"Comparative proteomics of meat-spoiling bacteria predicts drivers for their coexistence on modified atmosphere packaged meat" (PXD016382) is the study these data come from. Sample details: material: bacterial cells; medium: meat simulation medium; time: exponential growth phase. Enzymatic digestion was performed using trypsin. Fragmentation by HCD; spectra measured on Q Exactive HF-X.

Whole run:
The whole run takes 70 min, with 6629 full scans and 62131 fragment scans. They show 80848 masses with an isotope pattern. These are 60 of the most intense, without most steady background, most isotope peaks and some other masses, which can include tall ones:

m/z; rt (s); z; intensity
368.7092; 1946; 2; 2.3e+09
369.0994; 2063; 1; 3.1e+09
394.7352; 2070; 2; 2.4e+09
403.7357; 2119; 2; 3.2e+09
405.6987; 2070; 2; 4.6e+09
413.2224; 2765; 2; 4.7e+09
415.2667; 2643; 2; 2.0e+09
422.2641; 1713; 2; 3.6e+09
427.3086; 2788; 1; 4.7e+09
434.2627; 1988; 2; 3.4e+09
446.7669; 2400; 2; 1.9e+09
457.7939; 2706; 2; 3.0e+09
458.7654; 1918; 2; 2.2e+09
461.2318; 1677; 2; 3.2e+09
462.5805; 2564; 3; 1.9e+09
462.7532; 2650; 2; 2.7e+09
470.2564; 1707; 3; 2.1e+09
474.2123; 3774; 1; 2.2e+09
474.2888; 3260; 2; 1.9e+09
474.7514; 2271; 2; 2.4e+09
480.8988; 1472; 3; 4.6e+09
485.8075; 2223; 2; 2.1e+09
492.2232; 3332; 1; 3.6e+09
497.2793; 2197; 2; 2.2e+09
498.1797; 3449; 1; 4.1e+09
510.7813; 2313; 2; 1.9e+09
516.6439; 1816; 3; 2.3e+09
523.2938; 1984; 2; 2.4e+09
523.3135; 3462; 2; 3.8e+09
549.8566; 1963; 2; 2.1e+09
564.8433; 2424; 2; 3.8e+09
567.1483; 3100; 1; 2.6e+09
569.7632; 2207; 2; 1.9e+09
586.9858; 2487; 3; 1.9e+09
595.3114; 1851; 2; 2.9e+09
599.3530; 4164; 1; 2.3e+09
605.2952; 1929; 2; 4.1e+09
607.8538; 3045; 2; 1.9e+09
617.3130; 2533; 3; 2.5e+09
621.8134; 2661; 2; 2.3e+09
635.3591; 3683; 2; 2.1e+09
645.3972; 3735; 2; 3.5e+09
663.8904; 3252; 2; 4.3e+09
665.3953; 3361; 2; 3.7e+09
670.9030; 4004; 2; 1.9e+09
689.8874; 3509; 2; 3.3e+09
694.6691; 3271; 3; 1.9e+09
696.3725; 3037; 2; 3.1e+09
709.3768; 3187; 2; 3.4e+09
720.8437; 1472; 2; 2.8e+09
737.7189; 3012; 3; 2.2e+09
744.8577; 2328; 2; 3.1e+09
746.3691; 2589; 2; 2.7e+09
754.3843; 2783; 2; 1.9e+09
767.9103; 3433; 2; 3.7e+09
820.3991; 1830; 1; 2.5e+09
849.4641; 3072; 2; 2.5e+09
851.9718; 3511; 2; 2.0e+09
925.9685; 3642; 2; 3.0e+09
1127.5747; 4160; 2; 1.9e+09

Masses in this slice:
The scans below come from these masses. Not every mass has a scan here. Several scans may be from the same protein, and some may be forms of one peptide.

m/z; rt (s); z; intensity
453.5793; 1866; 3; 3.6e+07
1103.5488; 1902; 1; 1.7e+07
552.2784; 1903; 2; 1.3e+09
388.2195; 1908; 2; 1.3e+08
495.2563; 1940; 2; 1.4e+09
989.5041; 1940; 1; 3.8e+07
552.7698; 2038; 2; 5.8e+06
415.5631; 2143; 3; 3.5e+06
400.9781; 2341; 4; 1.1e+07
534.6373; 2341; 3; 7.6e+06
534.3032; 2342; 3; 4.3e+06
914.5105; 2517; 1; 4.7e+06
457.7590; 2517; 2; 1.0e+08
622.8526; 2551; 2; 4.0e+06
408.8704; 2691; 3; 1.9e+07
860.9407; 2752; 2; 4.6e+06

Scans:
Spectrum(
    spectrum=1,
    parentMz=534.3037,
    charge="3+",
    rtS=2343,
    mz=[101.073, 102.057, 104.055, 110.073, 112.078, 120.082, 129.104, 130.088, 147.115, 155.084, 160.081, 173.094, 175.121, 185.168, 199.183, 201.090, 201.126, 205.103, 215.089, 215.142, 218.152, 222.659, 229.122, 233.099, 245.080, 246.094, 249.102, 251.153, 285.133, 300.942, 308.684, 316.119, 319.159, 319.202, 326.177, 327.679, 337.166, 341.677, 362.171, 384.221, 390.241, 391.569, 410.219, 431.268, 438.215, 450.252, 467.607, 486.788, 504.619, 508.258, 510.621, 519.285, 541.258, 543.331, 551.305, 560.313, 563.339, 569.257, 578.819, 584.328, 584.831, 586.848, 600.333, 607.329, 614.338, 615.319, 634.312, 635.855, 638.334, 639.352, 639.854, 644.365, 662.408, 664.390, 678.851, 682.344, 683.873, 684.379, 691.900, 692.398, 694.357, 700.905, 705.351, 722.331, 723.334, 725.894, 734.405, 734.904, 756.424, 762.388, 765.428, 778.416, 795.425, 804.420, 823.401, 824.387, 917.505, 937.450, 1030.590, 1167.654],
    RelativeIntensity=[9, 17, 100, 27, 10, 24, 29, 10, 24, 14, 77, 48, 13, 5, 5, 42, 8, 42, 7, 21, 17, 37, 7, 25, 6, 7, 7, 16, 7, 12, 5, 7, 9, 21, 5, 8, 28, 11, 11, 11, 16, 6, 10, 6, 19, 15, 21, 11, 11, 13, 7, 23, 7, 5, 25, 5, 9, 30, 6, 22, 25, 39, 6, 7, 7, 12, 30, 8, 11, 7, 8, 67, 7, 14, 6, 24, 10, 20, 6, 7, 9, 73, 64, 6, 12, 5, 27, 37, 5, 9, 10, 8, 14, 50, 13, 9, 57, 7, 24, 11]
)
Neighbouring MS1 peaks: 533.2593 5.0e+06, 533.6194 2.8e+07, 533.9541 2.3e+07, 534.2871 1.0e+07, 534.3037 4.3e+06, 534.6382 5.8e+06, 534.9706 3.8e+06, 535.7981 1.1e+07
Rank 1: AEIDSLKVEGDLRR
Assignment confidence: uncertain, 45%
Next best: AEIDSIKVEGDLRR - uncertain, 45%
Identified fragments (best match): 700.91 = y12++ | 644.37 = y11++ | 173.09 = a2 | 201.09 = b2 | 586.85 = y10++ | 222.66 = y3++ | 467.61 = y12+++ | 102.06 = imm. E | 175.12 = y1 | 486.79 = y8++ | 765.43 = y13++ | 635.86 = y11-NH3++ | 510.62 = y13+++ | 692.40 = y12-NH3++ | 691.90 = y12-H2O++ | 308.68 = y5++ | 756.42 = y13-H2O++ | 543.33 = y9++
Probably co-isolated: MTAQHILVADEATAK (3+, m/z 533.62): 147.12 = y1 | 218.15 = y2 | 233.10 = b2 | 319.20 = y3 | 390.24 = y4 | 519.29 = y5 | 569.26 = b5 | 634.31 = y6 | 682.34 = b6 | 705.35 = y7 | 795.43 = b7 | 804.42 = y8 | 917.51 = y9 | 1030.59 = y10 | 1167.65 = y11

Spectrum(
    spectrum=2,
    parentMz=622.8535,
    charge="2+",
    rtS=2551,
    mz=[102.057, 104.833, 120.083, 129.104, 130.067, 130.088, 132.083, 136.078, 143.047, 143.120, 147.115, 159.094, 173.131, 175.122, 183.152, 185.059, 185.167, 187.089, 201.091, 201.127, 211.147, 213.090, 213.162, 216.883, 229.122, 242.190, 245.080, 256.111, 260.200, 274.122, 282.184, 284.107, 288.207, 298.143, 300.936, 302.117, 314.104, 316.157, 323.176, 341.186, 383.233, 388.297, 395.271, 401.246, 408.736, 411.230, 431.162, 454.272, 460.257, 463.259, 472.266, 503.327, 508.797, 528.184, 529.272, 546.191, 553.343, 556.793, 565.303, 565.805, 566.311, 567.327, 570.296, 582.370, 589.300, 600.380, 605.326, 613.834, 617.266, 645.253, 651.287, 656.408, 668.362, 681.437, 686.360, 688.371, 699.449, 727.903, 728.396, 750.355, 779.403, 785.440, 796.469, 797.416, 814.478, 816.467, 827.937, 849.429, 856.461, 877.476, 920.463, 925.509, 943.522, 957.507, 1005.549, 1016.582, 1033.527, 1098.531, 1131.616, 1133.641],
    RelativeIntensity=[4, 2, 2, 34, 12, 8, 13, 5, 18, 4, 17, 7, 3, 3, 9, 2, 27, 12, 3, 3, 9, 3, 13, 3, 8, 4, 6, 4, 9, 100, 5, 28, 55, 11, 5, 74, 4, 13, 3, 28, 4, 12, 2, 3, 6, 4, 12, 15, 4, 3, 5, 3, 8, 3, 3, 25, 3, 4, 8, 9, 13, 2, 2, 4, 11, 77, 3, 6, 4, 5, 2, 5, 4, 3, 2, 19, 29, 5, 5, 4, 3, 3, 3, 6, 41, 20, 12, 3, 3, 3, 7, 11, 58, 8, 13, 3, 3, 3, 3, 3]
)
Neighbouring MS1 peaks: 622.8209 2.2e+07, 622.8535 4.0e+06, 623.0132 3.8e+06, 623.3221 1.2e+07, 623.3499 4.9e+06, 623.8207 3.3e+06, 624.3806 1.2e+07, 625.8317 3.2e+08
Rank 1: IDSLKVEGDLR
Assignment confidence: uncertain, 50%
Next best: IDSIKVEGDLR - uncertain, 50%
Identified fragments (best match): 288.21 = y2 | 816.47 = y7 | 688.37 = y6 | 316.16 = b3 | 566.31 = y10++ | 589.30 = y5 | 298.14 = b3-H2O | 957.51 = b9 | 229.12 = b2 | 508.80 = y9++ | 408.74 = y7++ | 656.41 = b6 | 460.26 = y4 | 411.23 = b4-H2O | 102.06 = imm. E | 175.12 = y1 | 1016.58 = y9 | 201.13 = a2 | 1131.62 = y10 | 785.44 = b7

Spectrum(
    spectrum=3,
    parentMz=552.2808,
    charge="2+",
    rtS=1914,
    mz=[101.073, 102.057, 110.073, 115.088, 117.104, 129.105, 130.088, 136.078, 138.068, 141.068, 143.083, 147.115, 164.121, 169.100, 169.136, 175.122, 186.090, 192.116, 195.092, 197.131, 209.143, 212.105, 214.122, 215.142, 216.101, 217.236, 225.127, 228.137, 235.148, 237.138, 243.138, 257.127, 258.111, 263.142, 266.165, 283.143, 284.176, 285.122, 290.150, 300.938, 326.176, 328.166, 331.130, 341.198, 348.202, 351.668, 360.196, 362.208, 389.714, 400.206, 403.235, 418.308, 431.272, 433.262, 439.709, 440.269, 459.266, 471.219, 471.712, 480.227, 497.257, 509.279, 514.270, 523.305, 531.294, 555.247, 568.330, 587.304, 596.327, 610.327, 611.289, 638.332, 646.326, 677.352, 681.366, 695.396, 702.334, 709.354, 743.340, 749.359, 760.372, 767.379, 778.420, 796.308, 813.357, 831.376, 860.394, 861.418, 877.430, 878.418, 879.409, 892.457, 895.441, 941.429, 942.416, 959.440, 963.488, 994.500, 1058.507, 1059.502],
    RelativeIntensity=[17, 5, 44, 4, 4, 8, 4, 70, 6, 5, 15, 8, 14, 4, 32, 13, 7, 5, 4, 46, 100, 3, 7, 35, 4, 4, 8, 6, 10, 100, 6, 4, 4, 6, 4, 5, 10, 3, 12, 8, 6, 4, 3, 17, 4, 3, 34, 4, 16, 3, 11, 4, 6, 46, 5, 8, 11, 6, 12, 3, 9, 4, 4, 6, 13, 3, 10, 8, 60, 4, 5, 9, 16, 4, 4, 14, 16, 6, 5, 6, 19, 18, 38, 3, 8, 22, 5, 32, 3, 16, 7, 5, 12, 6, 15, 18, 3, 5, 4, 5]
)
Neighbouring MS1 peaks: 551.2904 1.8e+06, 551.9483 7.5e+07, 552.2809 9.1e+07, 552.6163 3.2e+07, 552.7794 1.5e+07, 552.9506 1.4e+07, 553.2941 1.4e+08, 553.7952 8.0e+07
Rank 1: ELTNDQLDR
Assignment confidence: probable, 90%
Identified fragments: 215.14 = a2 | 861.42 = y7 | 760.37 = y6 | 101.07 = imm. Q | 646.33 = y5 | 175.12 = y1 | 531.29 = y4 | 290.15 = y2 | 403.24 = y3 | 225.13 = b2-H2O | 243.14 = b2 | 326.18 = b3-H2O | 102.06 = a1 | 743.34 = y6-NH3 | 514.27 = y4-NH3 | 555.25 = b5-H2O
Probably co-isolated: HVPVYVQEDM[+15.9949]VGHK (3+, m/z 551.95): 147.12 = y1 | 237.14 = b2 | 284.18 = y2 | 341.20 = y3 | 433.26 = b4 | 440.27 = y4 | 587.30 = y5 | 596.33 = b5 | 695.40 = b6 | 702.33 = y6 | 831.38 = y7 | 959.44 = y8 | 1058.51 = y9

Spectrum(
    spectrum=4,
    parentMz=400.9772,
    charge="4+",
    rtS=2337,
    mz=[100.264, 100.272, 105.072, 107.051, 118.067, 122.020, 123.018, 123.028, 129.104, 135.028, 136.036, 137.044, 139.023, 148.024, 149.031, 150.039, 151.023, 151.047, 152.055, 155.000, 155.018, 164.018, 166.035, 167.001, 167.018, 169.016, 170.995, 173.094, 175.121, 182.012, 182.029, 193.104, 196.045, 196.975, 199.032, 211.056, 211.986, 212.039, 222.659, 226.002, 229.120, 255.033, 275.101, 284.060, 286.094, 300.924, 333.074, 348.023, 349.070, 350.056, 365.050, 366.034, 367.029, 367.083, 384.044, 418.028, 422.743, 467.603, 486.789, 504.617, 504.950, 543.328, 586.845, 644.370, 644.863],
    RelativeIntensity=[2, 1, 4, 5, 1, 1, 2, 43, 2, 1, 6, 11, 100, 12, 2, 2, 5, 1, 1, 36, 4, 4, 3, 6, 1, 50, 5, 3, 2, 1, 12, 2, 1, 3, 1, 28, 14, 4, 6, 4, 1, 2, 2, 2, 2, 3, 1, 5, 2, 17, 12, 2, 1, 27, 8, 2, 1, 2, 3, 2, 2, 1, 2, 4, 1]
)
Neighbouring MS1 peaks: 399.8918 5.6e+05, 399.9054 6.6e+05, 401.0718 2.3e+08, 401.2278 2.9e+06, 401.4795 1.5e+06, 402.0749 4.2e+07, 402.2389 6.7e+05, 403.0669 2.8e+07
Rank 1: AEIDSLKVEGDLRR
Assignment confidence: uncertain, 45%
Next best: AEIDSIKVEGDLRR - uncertain, 45%
Identified fragments (best match): 222.66 = y3++ | 644.37 = y11++ | 173.09 = a2 | 486.79 = y8++ | 586.85 = y10++ | 175.12 = y1 | 467.60 = y12+++ | 422.74 = y7++ | 543.33 = y9++

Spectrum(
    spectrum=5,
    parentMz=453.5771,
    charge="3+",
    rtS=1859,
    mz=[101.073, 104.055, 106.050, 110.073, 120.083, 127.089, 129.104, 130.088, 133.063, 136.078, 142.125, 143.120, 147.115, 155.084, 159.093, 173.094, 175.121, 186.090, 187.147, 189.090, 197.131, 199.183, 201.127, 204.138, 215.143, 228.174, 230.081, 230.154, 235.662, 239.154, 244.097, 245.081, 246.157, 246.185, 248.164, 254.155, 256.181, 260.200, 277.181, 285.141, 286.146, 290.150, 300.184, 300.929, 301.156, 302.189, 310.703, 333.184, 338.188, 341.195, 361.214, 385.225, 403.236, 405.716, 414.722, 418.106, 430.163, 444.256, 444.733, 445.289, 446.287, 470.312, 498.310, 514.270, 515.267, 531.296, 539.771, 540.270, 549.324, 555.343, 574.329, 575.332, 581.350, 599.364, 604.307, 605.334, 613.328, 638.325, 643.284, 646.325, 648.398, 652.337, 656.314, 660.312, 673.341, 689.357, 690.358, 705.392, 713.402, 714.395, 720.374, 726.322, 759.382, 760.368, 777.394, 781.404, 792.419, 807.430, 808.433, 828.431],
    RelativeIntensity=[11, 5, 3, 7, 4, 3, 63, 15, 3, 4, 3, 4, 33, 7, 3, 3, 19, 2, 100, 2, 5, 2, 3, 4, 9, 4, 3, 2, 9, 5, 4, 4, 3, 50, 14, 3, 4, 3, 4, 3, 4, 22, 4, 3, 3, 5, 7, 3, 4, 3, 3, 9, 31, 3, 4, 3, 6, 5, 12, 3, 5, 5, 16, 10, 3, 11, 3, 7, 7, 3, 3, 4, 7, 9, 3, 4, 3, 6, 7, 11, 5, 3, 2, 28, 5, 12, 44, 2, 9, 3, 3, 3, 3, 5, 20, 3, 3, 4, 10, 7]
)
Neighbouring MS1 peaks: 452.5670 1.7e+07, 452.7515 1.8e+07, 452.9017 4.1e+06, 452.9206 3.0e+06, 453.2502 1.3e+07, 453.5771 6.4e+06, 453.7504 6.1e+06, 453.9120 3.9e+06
Compared with scan 3, the neutral mass is about 255.16 Da heavier. Recurring here: scan 3's y1, y2, y3, y4, y5 and y6. Shifted by that mass: that scan's b2 to 498.31 (b4 here).
Rank 1: VRELTNDQLDR
Assignment confidence: secure, 99%
Identified fragments: 403.24 = y3 | 290.15 = y2 | 175.12 = y1 | 498.31 = b4 | 531.30 = y4 | 646.33 = y5 | 101.07 = imm. Q | 514.27 = y4-NH3 | 713.40 = b6 | 385.23 = b3 | 599.36 = b5 | 828.43 = b7 | 581.35 = b5-H2O | 470.31 = a4 | 760.37 = y6 | 239.15 = b2-NH3 | 414.72 = b7++ | 300.18 = b5++ | 256.18 = b2 | 405.72 = b7-H2O++

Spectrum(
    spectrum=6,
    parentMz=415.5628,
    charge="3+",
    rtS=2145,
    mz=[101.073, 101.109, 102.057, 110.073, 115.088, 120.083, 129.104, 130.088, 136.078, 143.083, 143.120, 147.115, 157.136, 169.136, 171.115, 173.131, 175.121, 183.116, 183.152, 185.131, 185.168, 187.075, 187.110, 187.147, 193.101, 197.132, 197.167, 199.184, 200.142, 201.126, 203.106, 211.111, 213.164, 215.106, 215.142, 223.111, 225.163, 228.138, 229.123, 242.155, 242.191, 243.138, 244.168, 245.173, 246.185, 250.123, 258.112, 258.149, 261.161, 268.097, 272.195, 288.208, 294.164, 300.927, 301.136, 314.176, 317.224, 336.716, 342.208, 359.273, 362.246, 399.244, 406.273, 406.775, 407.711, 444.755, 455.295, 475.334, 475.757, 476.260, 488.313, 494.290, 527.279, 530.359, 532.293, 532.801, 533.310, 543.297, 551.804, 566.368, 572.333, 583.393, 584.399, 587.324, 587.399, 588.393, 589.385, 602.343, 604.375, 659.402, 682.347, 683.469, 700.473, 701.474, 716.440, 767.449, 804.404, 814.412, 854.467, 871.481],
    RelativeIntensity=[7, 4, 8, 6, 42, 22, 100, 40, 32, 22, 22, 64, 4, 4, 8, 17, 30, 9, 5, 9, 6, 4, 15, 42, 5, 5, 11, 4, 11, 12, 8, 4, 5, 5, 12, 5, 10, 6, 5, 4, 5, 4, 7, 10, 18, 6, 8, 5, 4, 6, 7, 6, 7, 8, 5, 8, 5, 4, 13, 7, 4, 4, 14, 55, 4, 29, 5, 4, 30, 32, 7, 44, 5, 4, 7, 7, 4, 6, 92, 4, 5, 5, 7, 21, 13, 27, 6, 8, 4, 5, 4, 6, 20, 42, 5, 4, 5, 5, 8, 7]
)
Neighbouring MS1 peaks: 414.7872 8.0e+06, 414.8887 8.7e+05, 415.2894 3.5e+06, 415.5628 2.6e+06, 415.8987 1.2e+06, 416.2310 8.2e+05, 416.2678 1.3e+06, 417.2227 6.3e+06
Rank 1: AADVSEEIRVR
Assignment confidence: probable, 90%
Identified fragments: 551.80 = y9++ | 494.29 = y8++ | 115.09 = a2 | 175.12 = y1 | 444.76 = y7++ | 143.08 = b2 | 587.32 = y10++ | 258.11 = b3 | 102.06 = imm. E | 871.48 = y7-NH3 | 272.20 = y4++ | 399.24 = internal EIR | 336.72 = y5++
Probably co-isolated: KLVELVK (2+, m/z 414.79): 147.12 = y1 | 242.19 = b2 | 246.19 = y2 | 359.27 = y3 | 488.31 = y4 | 583.39 = b5 | 700.47 = y6

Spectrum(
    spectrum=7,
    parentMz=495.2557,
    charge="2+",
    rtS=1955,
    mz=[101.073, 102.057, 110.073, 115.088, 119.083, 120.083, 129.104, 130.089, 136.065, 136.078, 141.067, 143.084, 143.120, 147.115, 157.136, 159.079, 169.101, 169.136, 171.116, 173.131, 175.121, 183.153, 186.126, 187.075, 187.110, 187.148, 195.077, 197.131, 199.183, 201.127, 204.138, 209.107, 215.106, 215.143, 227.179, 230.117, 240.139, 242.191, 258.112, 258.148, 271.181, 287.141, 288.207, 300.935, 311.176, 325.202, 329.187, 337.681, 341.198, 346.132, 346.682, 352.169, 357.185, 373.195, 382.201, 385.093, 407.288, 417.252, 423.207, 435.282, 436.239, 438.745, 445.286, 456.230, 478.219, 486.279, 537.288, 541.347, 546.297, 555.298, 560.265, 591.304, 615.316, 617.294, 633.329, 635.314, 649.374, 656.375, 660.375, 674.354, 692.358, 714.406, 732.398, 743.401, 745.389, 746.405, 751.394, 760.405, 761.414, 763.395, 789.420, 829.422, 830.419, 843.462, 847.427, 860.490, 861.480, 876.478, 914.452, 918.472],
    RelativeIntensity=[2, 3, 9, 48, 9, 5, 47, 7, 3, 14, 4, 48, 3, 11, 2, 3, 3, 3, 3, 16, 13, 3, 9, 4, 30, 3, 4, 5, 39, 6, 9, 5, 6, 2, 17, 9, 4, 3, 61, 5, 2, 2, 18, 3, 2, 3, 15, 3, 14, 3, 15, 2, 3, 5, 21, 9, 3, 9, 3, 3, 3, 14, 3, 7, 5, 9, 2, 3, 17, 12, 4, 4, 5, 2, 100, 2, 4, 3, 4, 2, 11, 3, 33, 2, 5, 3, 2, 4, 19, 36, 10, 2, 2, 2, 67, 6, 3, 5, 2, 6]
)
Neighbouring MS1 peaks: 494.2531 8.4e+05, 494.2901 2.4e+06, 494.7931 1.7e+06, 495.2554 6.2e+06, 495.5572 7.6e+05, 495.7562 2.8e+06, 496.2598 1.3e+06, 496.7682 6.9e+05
Compared with scan 6, this peptide measures about 255.17 Da lighter. Recurring here: that scan's b2, b3 and y1.
Rank 1: AADVSEEIR
Assignment confidence: secure, 99%
Identified fragments: 633.33 = y5 | 847.43 = y7 | 258.11 = b3 | 115.09 = a2 | 143.08 = b2 | 732.40 = y6 | 187.11 = internal VS | 288.21 = y2 | 546.30 = y4 | 329.19 = a4 | 175.12 = y1 | 230.12 = a3 | 417.25 = y3 | 215.11 = internal DV | 918.47 = y8 | 615.32 = y5-H2O | 187.08 = internal AD | 102.06 = imm. E | 357.19 = b4 | 159.08 = internal AD-CO | 346.13 = internal SEE | 169.10 = internal VS-H2O | 271.18 = y2-NH3 | 830.42 = y7-H2O M+1 | 829.42 = y7-H2O

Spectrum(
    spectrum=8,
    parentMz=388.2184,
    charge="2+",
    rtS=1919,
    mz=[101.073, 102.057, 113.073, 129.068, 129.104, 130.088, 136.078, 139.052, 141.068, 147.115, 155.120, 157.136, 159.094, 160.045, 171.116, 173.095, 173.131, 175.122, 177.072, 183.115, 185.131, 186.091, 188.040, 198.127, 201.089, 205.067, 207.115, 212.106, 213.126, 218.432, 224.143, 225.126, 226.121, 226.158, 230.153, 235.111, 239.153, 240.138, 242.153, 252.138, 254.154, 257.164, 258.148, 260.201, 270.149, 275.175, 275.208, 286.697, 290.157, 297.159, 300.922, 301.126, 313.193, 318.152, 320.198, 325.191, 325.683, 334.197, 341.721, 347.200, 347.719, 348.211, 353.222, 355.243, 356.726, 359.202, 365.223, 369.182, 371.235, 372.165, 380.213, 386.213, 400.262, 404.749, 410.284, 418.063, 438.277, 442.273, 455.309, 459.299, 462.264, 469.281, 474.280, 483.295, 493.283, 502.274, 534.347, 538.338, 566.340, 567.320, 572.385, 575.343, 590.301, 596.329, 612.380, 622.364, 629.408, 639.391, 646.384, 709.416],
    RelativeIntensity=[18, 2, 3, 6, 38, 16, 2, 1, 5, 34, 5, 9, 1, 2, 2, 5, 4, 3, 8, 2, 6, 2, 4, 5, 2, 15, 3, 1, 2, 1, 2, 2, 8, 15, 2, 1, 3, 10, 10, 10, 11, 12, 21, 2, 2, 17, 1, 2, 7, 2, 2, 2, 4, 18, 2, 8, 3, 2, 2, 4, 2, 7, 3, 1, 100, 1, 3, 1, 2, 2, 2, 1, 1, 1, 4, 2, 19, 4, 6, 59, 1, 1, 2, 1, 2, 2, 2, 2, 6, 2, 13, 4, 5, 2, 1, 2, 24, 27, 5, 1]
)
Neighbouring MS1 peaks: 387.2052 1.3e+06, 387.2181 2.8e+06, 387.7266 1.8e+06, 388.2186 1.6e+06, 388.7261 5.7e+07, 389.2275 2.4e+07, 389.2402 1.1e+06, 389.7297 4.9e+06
Rank 1: AEIDSLK
Assignment confidence: uncertain, 45%
Next best: AEIDSIK - uncertain, 45%
Identified fragments (best match): 129.10 = y1-H2O | 147.12 = y1 | 130.09 = y1-NH3 | 173.10 = a2 | 575.34 = y5 | 260.20 = y2 | 102.06 = imm. E | 201.09 = b2 | 462.26 = y4
Probably co-isolated: M[+15.9949]GIALQK (2+, m/z 388.73): 205.07 = b2 | 275.18 = y2 | 318.15 = b3 | 459.30 = y4 | 502.27 = b5 | 572.39 = y5 | 629.41 = y6

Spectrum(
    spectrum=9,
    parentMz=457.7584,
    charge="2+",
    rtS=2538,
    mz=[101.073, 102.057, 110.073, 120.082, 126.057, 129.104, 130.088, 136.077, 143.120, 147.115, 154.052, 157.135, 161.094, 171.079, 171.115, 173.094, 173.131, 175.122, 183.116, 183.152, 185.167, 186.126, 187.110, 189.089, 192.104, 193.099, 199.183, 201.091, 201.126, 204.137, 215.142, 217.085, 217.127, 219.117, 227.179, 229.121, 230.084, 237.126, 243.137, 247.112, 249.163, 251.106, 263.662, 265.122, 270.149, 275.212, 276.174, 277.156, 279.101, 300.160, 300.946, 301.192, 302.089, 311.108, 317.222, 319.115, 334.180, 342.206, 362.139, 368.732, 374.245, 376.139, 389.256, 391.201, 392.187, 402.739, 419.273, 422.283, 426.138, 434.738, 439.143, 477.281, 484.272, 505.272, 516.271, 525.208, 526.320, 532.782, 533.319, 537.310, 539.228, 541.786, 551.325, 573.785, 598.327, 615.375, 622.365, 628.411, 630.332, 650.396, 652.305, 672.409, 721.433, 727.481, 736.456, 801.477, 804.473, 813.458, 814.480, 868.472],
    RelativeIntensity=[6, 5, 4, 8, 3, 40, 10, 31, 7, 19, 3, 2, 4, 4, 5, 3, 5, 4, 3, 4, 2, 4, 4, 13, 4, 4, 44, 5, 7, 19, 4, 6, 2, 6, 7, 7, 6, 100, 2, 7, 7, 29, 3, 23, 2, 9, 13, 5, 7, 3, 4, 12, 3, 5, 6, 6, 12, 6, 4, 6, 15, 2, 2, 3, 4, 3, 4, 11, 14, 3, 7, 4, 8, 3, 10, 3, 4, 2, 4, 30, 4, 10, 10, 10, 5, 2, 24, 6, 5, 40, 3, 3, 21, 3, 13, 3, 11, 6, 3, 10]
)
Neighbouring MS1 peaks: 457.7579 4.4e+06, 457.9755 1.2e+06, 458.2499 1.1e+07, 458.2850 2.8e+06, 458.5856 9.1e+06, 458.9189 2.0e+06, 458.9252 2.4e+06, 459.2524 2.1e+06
Rank 1: TYIYGIGK
Assignment confidence: secure, 99%
Identified fragments: 237.13 = a2 | 129.10 = y1-H2O | 650.40 = y6 | 136.08 = imm. Y | 537.31 = y5 | 265.12 = b2 | 204.14 = y2 | 147.12 = y1 | 374.25 = y4 | 334.18 = internal IYG | 130.09 = y1-NH3 | 247.11 = b2-H2O | 317.22 = y3 | 813.46 = y7 | 186.13 = y2-H2O | 187.11 = y2-NH3 | 391.20 = internal YGIG

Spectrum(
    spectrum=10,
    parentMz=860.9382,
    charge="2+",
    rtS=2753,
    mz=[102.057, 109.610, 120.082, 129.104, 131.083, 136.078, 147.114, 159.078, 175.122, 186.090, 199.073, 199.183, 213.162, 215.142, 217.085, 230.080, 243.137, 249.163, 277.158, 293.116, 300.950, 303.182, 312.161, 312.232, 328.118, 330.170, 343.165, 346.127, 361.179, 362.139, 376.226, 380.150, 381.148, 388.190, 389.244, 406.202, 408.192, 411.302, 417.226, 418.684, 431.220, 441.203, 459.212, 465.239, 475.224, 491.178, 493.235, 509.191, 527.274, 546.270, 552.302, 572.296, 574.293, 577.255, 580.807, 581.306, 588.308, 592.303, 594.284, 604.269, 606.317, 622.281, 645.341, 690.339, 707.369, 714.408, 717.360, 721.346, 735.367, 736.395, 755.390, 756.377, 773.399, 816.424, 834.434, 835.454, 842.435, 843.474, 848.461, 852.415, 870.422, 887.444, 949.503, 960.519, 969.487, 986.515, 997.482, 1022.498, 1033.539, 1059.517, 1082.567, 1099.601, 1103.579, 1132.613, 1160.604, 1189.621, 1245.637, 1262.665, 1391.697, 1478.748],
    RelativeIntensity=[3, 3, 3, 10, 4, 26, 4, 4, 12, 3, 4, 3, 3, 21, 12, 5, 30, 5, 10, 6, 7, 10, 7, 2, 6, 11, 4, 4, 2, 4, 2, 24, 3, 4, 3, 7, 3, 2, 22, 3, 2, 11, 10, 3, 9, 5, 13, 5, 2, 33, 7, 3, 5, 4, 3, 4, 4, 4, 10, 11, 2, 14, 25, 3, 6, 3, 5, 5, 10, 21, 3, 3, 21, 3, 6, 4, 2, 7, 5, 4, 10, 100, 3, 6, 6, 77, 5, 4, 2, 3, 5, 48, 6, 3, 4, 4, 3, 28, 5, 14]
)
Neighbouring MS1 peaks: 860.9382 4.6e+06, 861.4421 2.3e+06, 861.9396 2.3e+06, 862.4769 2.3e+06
Rank 1: unknown

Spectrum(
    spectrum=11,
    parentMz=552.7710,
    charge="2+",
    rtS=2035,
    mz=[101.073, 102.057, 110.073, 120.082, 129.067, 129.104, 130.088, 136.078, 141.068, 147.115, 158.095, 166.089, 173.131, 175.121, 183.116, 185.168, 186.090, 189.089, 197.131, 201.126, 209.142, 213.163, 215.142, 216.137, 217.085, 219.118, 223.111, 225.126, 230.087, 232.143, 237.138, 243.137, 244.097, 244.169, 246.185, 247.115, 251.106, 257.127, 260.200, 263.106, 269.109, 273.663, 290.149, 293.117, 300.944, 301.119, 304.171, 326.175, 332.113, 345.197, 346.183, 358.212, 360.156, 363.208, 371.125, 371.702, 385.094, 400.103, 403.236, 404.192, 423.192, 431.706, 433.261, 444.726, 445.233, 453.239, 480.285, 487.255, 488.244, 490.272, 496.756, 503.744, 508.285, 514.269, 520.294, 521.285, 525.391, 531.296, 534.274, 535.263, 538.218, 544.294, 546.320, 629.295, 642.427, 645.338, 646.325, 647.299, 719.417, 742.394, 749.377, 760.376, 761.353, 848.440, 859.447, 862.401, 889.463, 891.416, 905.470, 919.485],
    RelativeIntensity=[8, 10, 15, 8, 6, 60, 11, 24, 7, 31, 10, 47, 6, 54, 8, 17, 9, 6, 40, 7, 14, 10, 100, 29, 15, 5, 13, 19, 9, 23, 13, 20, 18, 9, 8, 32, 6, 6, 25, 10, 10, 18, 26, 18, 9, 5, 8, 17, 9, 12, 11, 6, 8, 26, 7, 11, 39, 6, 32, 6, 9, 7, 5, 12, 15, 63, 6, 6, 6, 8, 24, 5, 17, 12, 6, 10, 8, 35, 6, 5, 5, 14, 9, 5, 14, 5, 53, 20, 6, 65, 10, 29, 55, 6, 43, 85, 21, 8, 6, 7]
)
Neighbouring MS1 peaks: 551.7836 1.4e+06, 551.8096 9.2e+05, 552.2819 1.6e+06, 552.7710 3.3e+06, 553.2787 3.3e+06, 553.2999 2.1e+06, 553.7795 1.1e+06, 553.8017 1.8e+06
Against scan 3, the neutral mass is about 0.98 Da heavier. Shared peaks include scan 3's b2, y1, y2, y3, y4 and y5. Shifted by that mass: scan 3's y6 to 761.35, y7 to 862.40.
Rank 1: ELTN[+0.9840]DQLDR
Assignment confidence: secure, 99%
Identified fragments: 215.14 = a2 | 862.40 = y7 | 761.35 = y6 | 175.12 = y1 | 646.33 = y5 | 531.30 = y4 | 403.24 = y3 | 290.15 = y2 | 243.14 = b2 | 225.13 = b2-H2O | 326.18 = b3-H2O | 514.27 = y4-NH3 | 102.06 = a1 | 158.10 = y1-NH3 | 332.11 = internal TN[+0.9840]D | 423.19 = y7-NH3++ | 101.07 = imm. Q | 431.71 = y7++ | 488.24 = y8++ | 629.30 = y5-NH3

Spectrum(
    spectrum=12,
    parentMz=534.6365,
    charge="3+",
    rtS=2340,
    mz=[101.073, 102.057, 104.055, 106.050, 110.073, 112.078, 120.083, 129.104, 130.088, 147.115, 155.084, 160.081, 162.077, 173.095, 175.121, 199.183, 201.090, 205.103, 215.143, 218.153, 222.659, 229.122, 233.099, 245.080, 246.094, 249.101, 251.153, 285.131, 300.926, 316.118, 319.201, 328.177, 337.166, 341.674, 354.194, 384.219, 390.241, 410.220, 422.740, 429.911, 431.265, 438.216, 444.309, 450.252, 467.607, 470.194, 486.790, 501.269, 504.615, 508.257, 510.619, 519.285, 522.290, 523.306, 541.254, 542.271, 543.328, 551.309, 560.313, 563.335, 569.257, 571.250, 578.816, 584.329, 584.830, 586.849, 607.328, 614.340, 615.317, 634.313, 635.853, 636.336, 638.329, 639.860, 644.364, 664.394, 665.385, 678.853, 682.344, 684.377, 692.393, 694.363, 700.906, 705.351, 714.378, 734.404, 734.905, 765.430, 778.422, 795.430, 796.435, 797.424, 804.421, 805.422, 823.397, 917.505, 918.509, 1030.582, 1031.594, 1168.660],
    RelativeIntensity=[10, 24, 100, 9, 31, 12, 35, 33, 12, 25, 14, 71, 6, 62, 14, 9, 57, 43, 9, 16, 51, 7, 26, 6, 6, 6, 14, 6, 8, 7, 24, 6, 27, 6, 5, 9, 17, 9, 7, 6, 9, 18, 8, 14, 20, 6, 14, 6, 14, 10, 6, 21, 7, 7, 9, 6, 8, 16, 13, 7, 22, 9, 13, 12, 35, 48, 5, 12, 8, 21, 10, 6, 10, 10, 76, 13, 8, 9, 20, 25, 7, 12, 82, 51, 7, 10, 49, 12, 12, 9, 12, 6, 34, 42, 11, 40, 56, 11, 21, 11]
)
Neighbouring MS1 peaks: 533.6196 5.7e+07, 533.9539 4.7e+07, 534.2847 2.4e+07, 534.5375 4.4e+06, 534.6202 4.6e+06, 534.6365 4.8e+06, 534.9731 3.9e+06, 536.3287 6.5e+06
Rank 1: AEIDSLKVEGDLRR picked at isotope +1
Assignment confidence: uncertain, 50%
Next best: AEIDSIKVEGDLRR picked at isotope +1 - uncertain, 50%
Identified fragments (best match): 700.91 = y12++ | 644.36 = y11++ | 173.10 = a2 | 201.09 = b2 | 222.66 = y3++ | 586.85 = y10++ | 102.06 = imm. E | 467.61 = y12+++ | 486.79 = y8++ | 175.12 = y1 | 765.43 = y13++ | 635.85 = y11-NH3++ | 543.33 = y9++ | 444.31 = y3 | 692.39 = y12-NH3++ | 422.74 = y7++ | 510.62 = y13+++ | 429.91 = y11+++

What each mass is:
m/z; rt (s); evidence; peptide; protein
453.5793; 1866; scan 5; VRELTNDQLDR; rpsM
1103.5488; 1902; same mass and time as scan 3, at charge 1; ELTNDQLDR; rpsM
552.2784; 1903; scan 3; ELTNDQLDR; rpsM
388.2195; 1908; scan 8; AEIDSLK (I or L uncertain); rpsM
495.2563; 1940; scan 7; AADVSEEIR; rpsM
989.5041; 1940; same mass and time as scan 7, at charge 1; AADVSEEIR; rpsM
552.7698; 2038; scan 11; ELTN[+0.9840]DQLDR; rpsM
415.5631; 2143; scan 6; AADVSEEIRVR; rpsM
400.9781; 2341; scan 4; AEIDSLKVEGDLRR (I or L uncertain); rpsM
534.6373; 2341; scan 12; AEIDSLKVEGDLRR picked at isotope +1 (I or L uncertain); rpsM
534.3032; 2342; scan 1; AEIDSLKVEGDLRR (I or L uncertain); rpsM
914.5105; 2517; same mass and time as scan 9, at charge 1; TYIYGIGK; rpsM
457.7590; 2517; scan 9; TYIYGIGK; rpsM
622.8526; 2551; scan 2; IDSLKVEGDLR (I or L uncertain); rpsM
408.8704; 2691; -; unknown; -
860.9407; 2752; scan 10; unknown; -

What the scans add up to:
- Scans 1, 2, 3, 4, 5, 6, 7, 8, 9, 11 and 12: 8 peptides of Small ribosomal subunit protein uS13 (rpsM, A0AAW9K3X6). These scans cover residues 20-27, 36-55 and 58-71 of its 121 residues.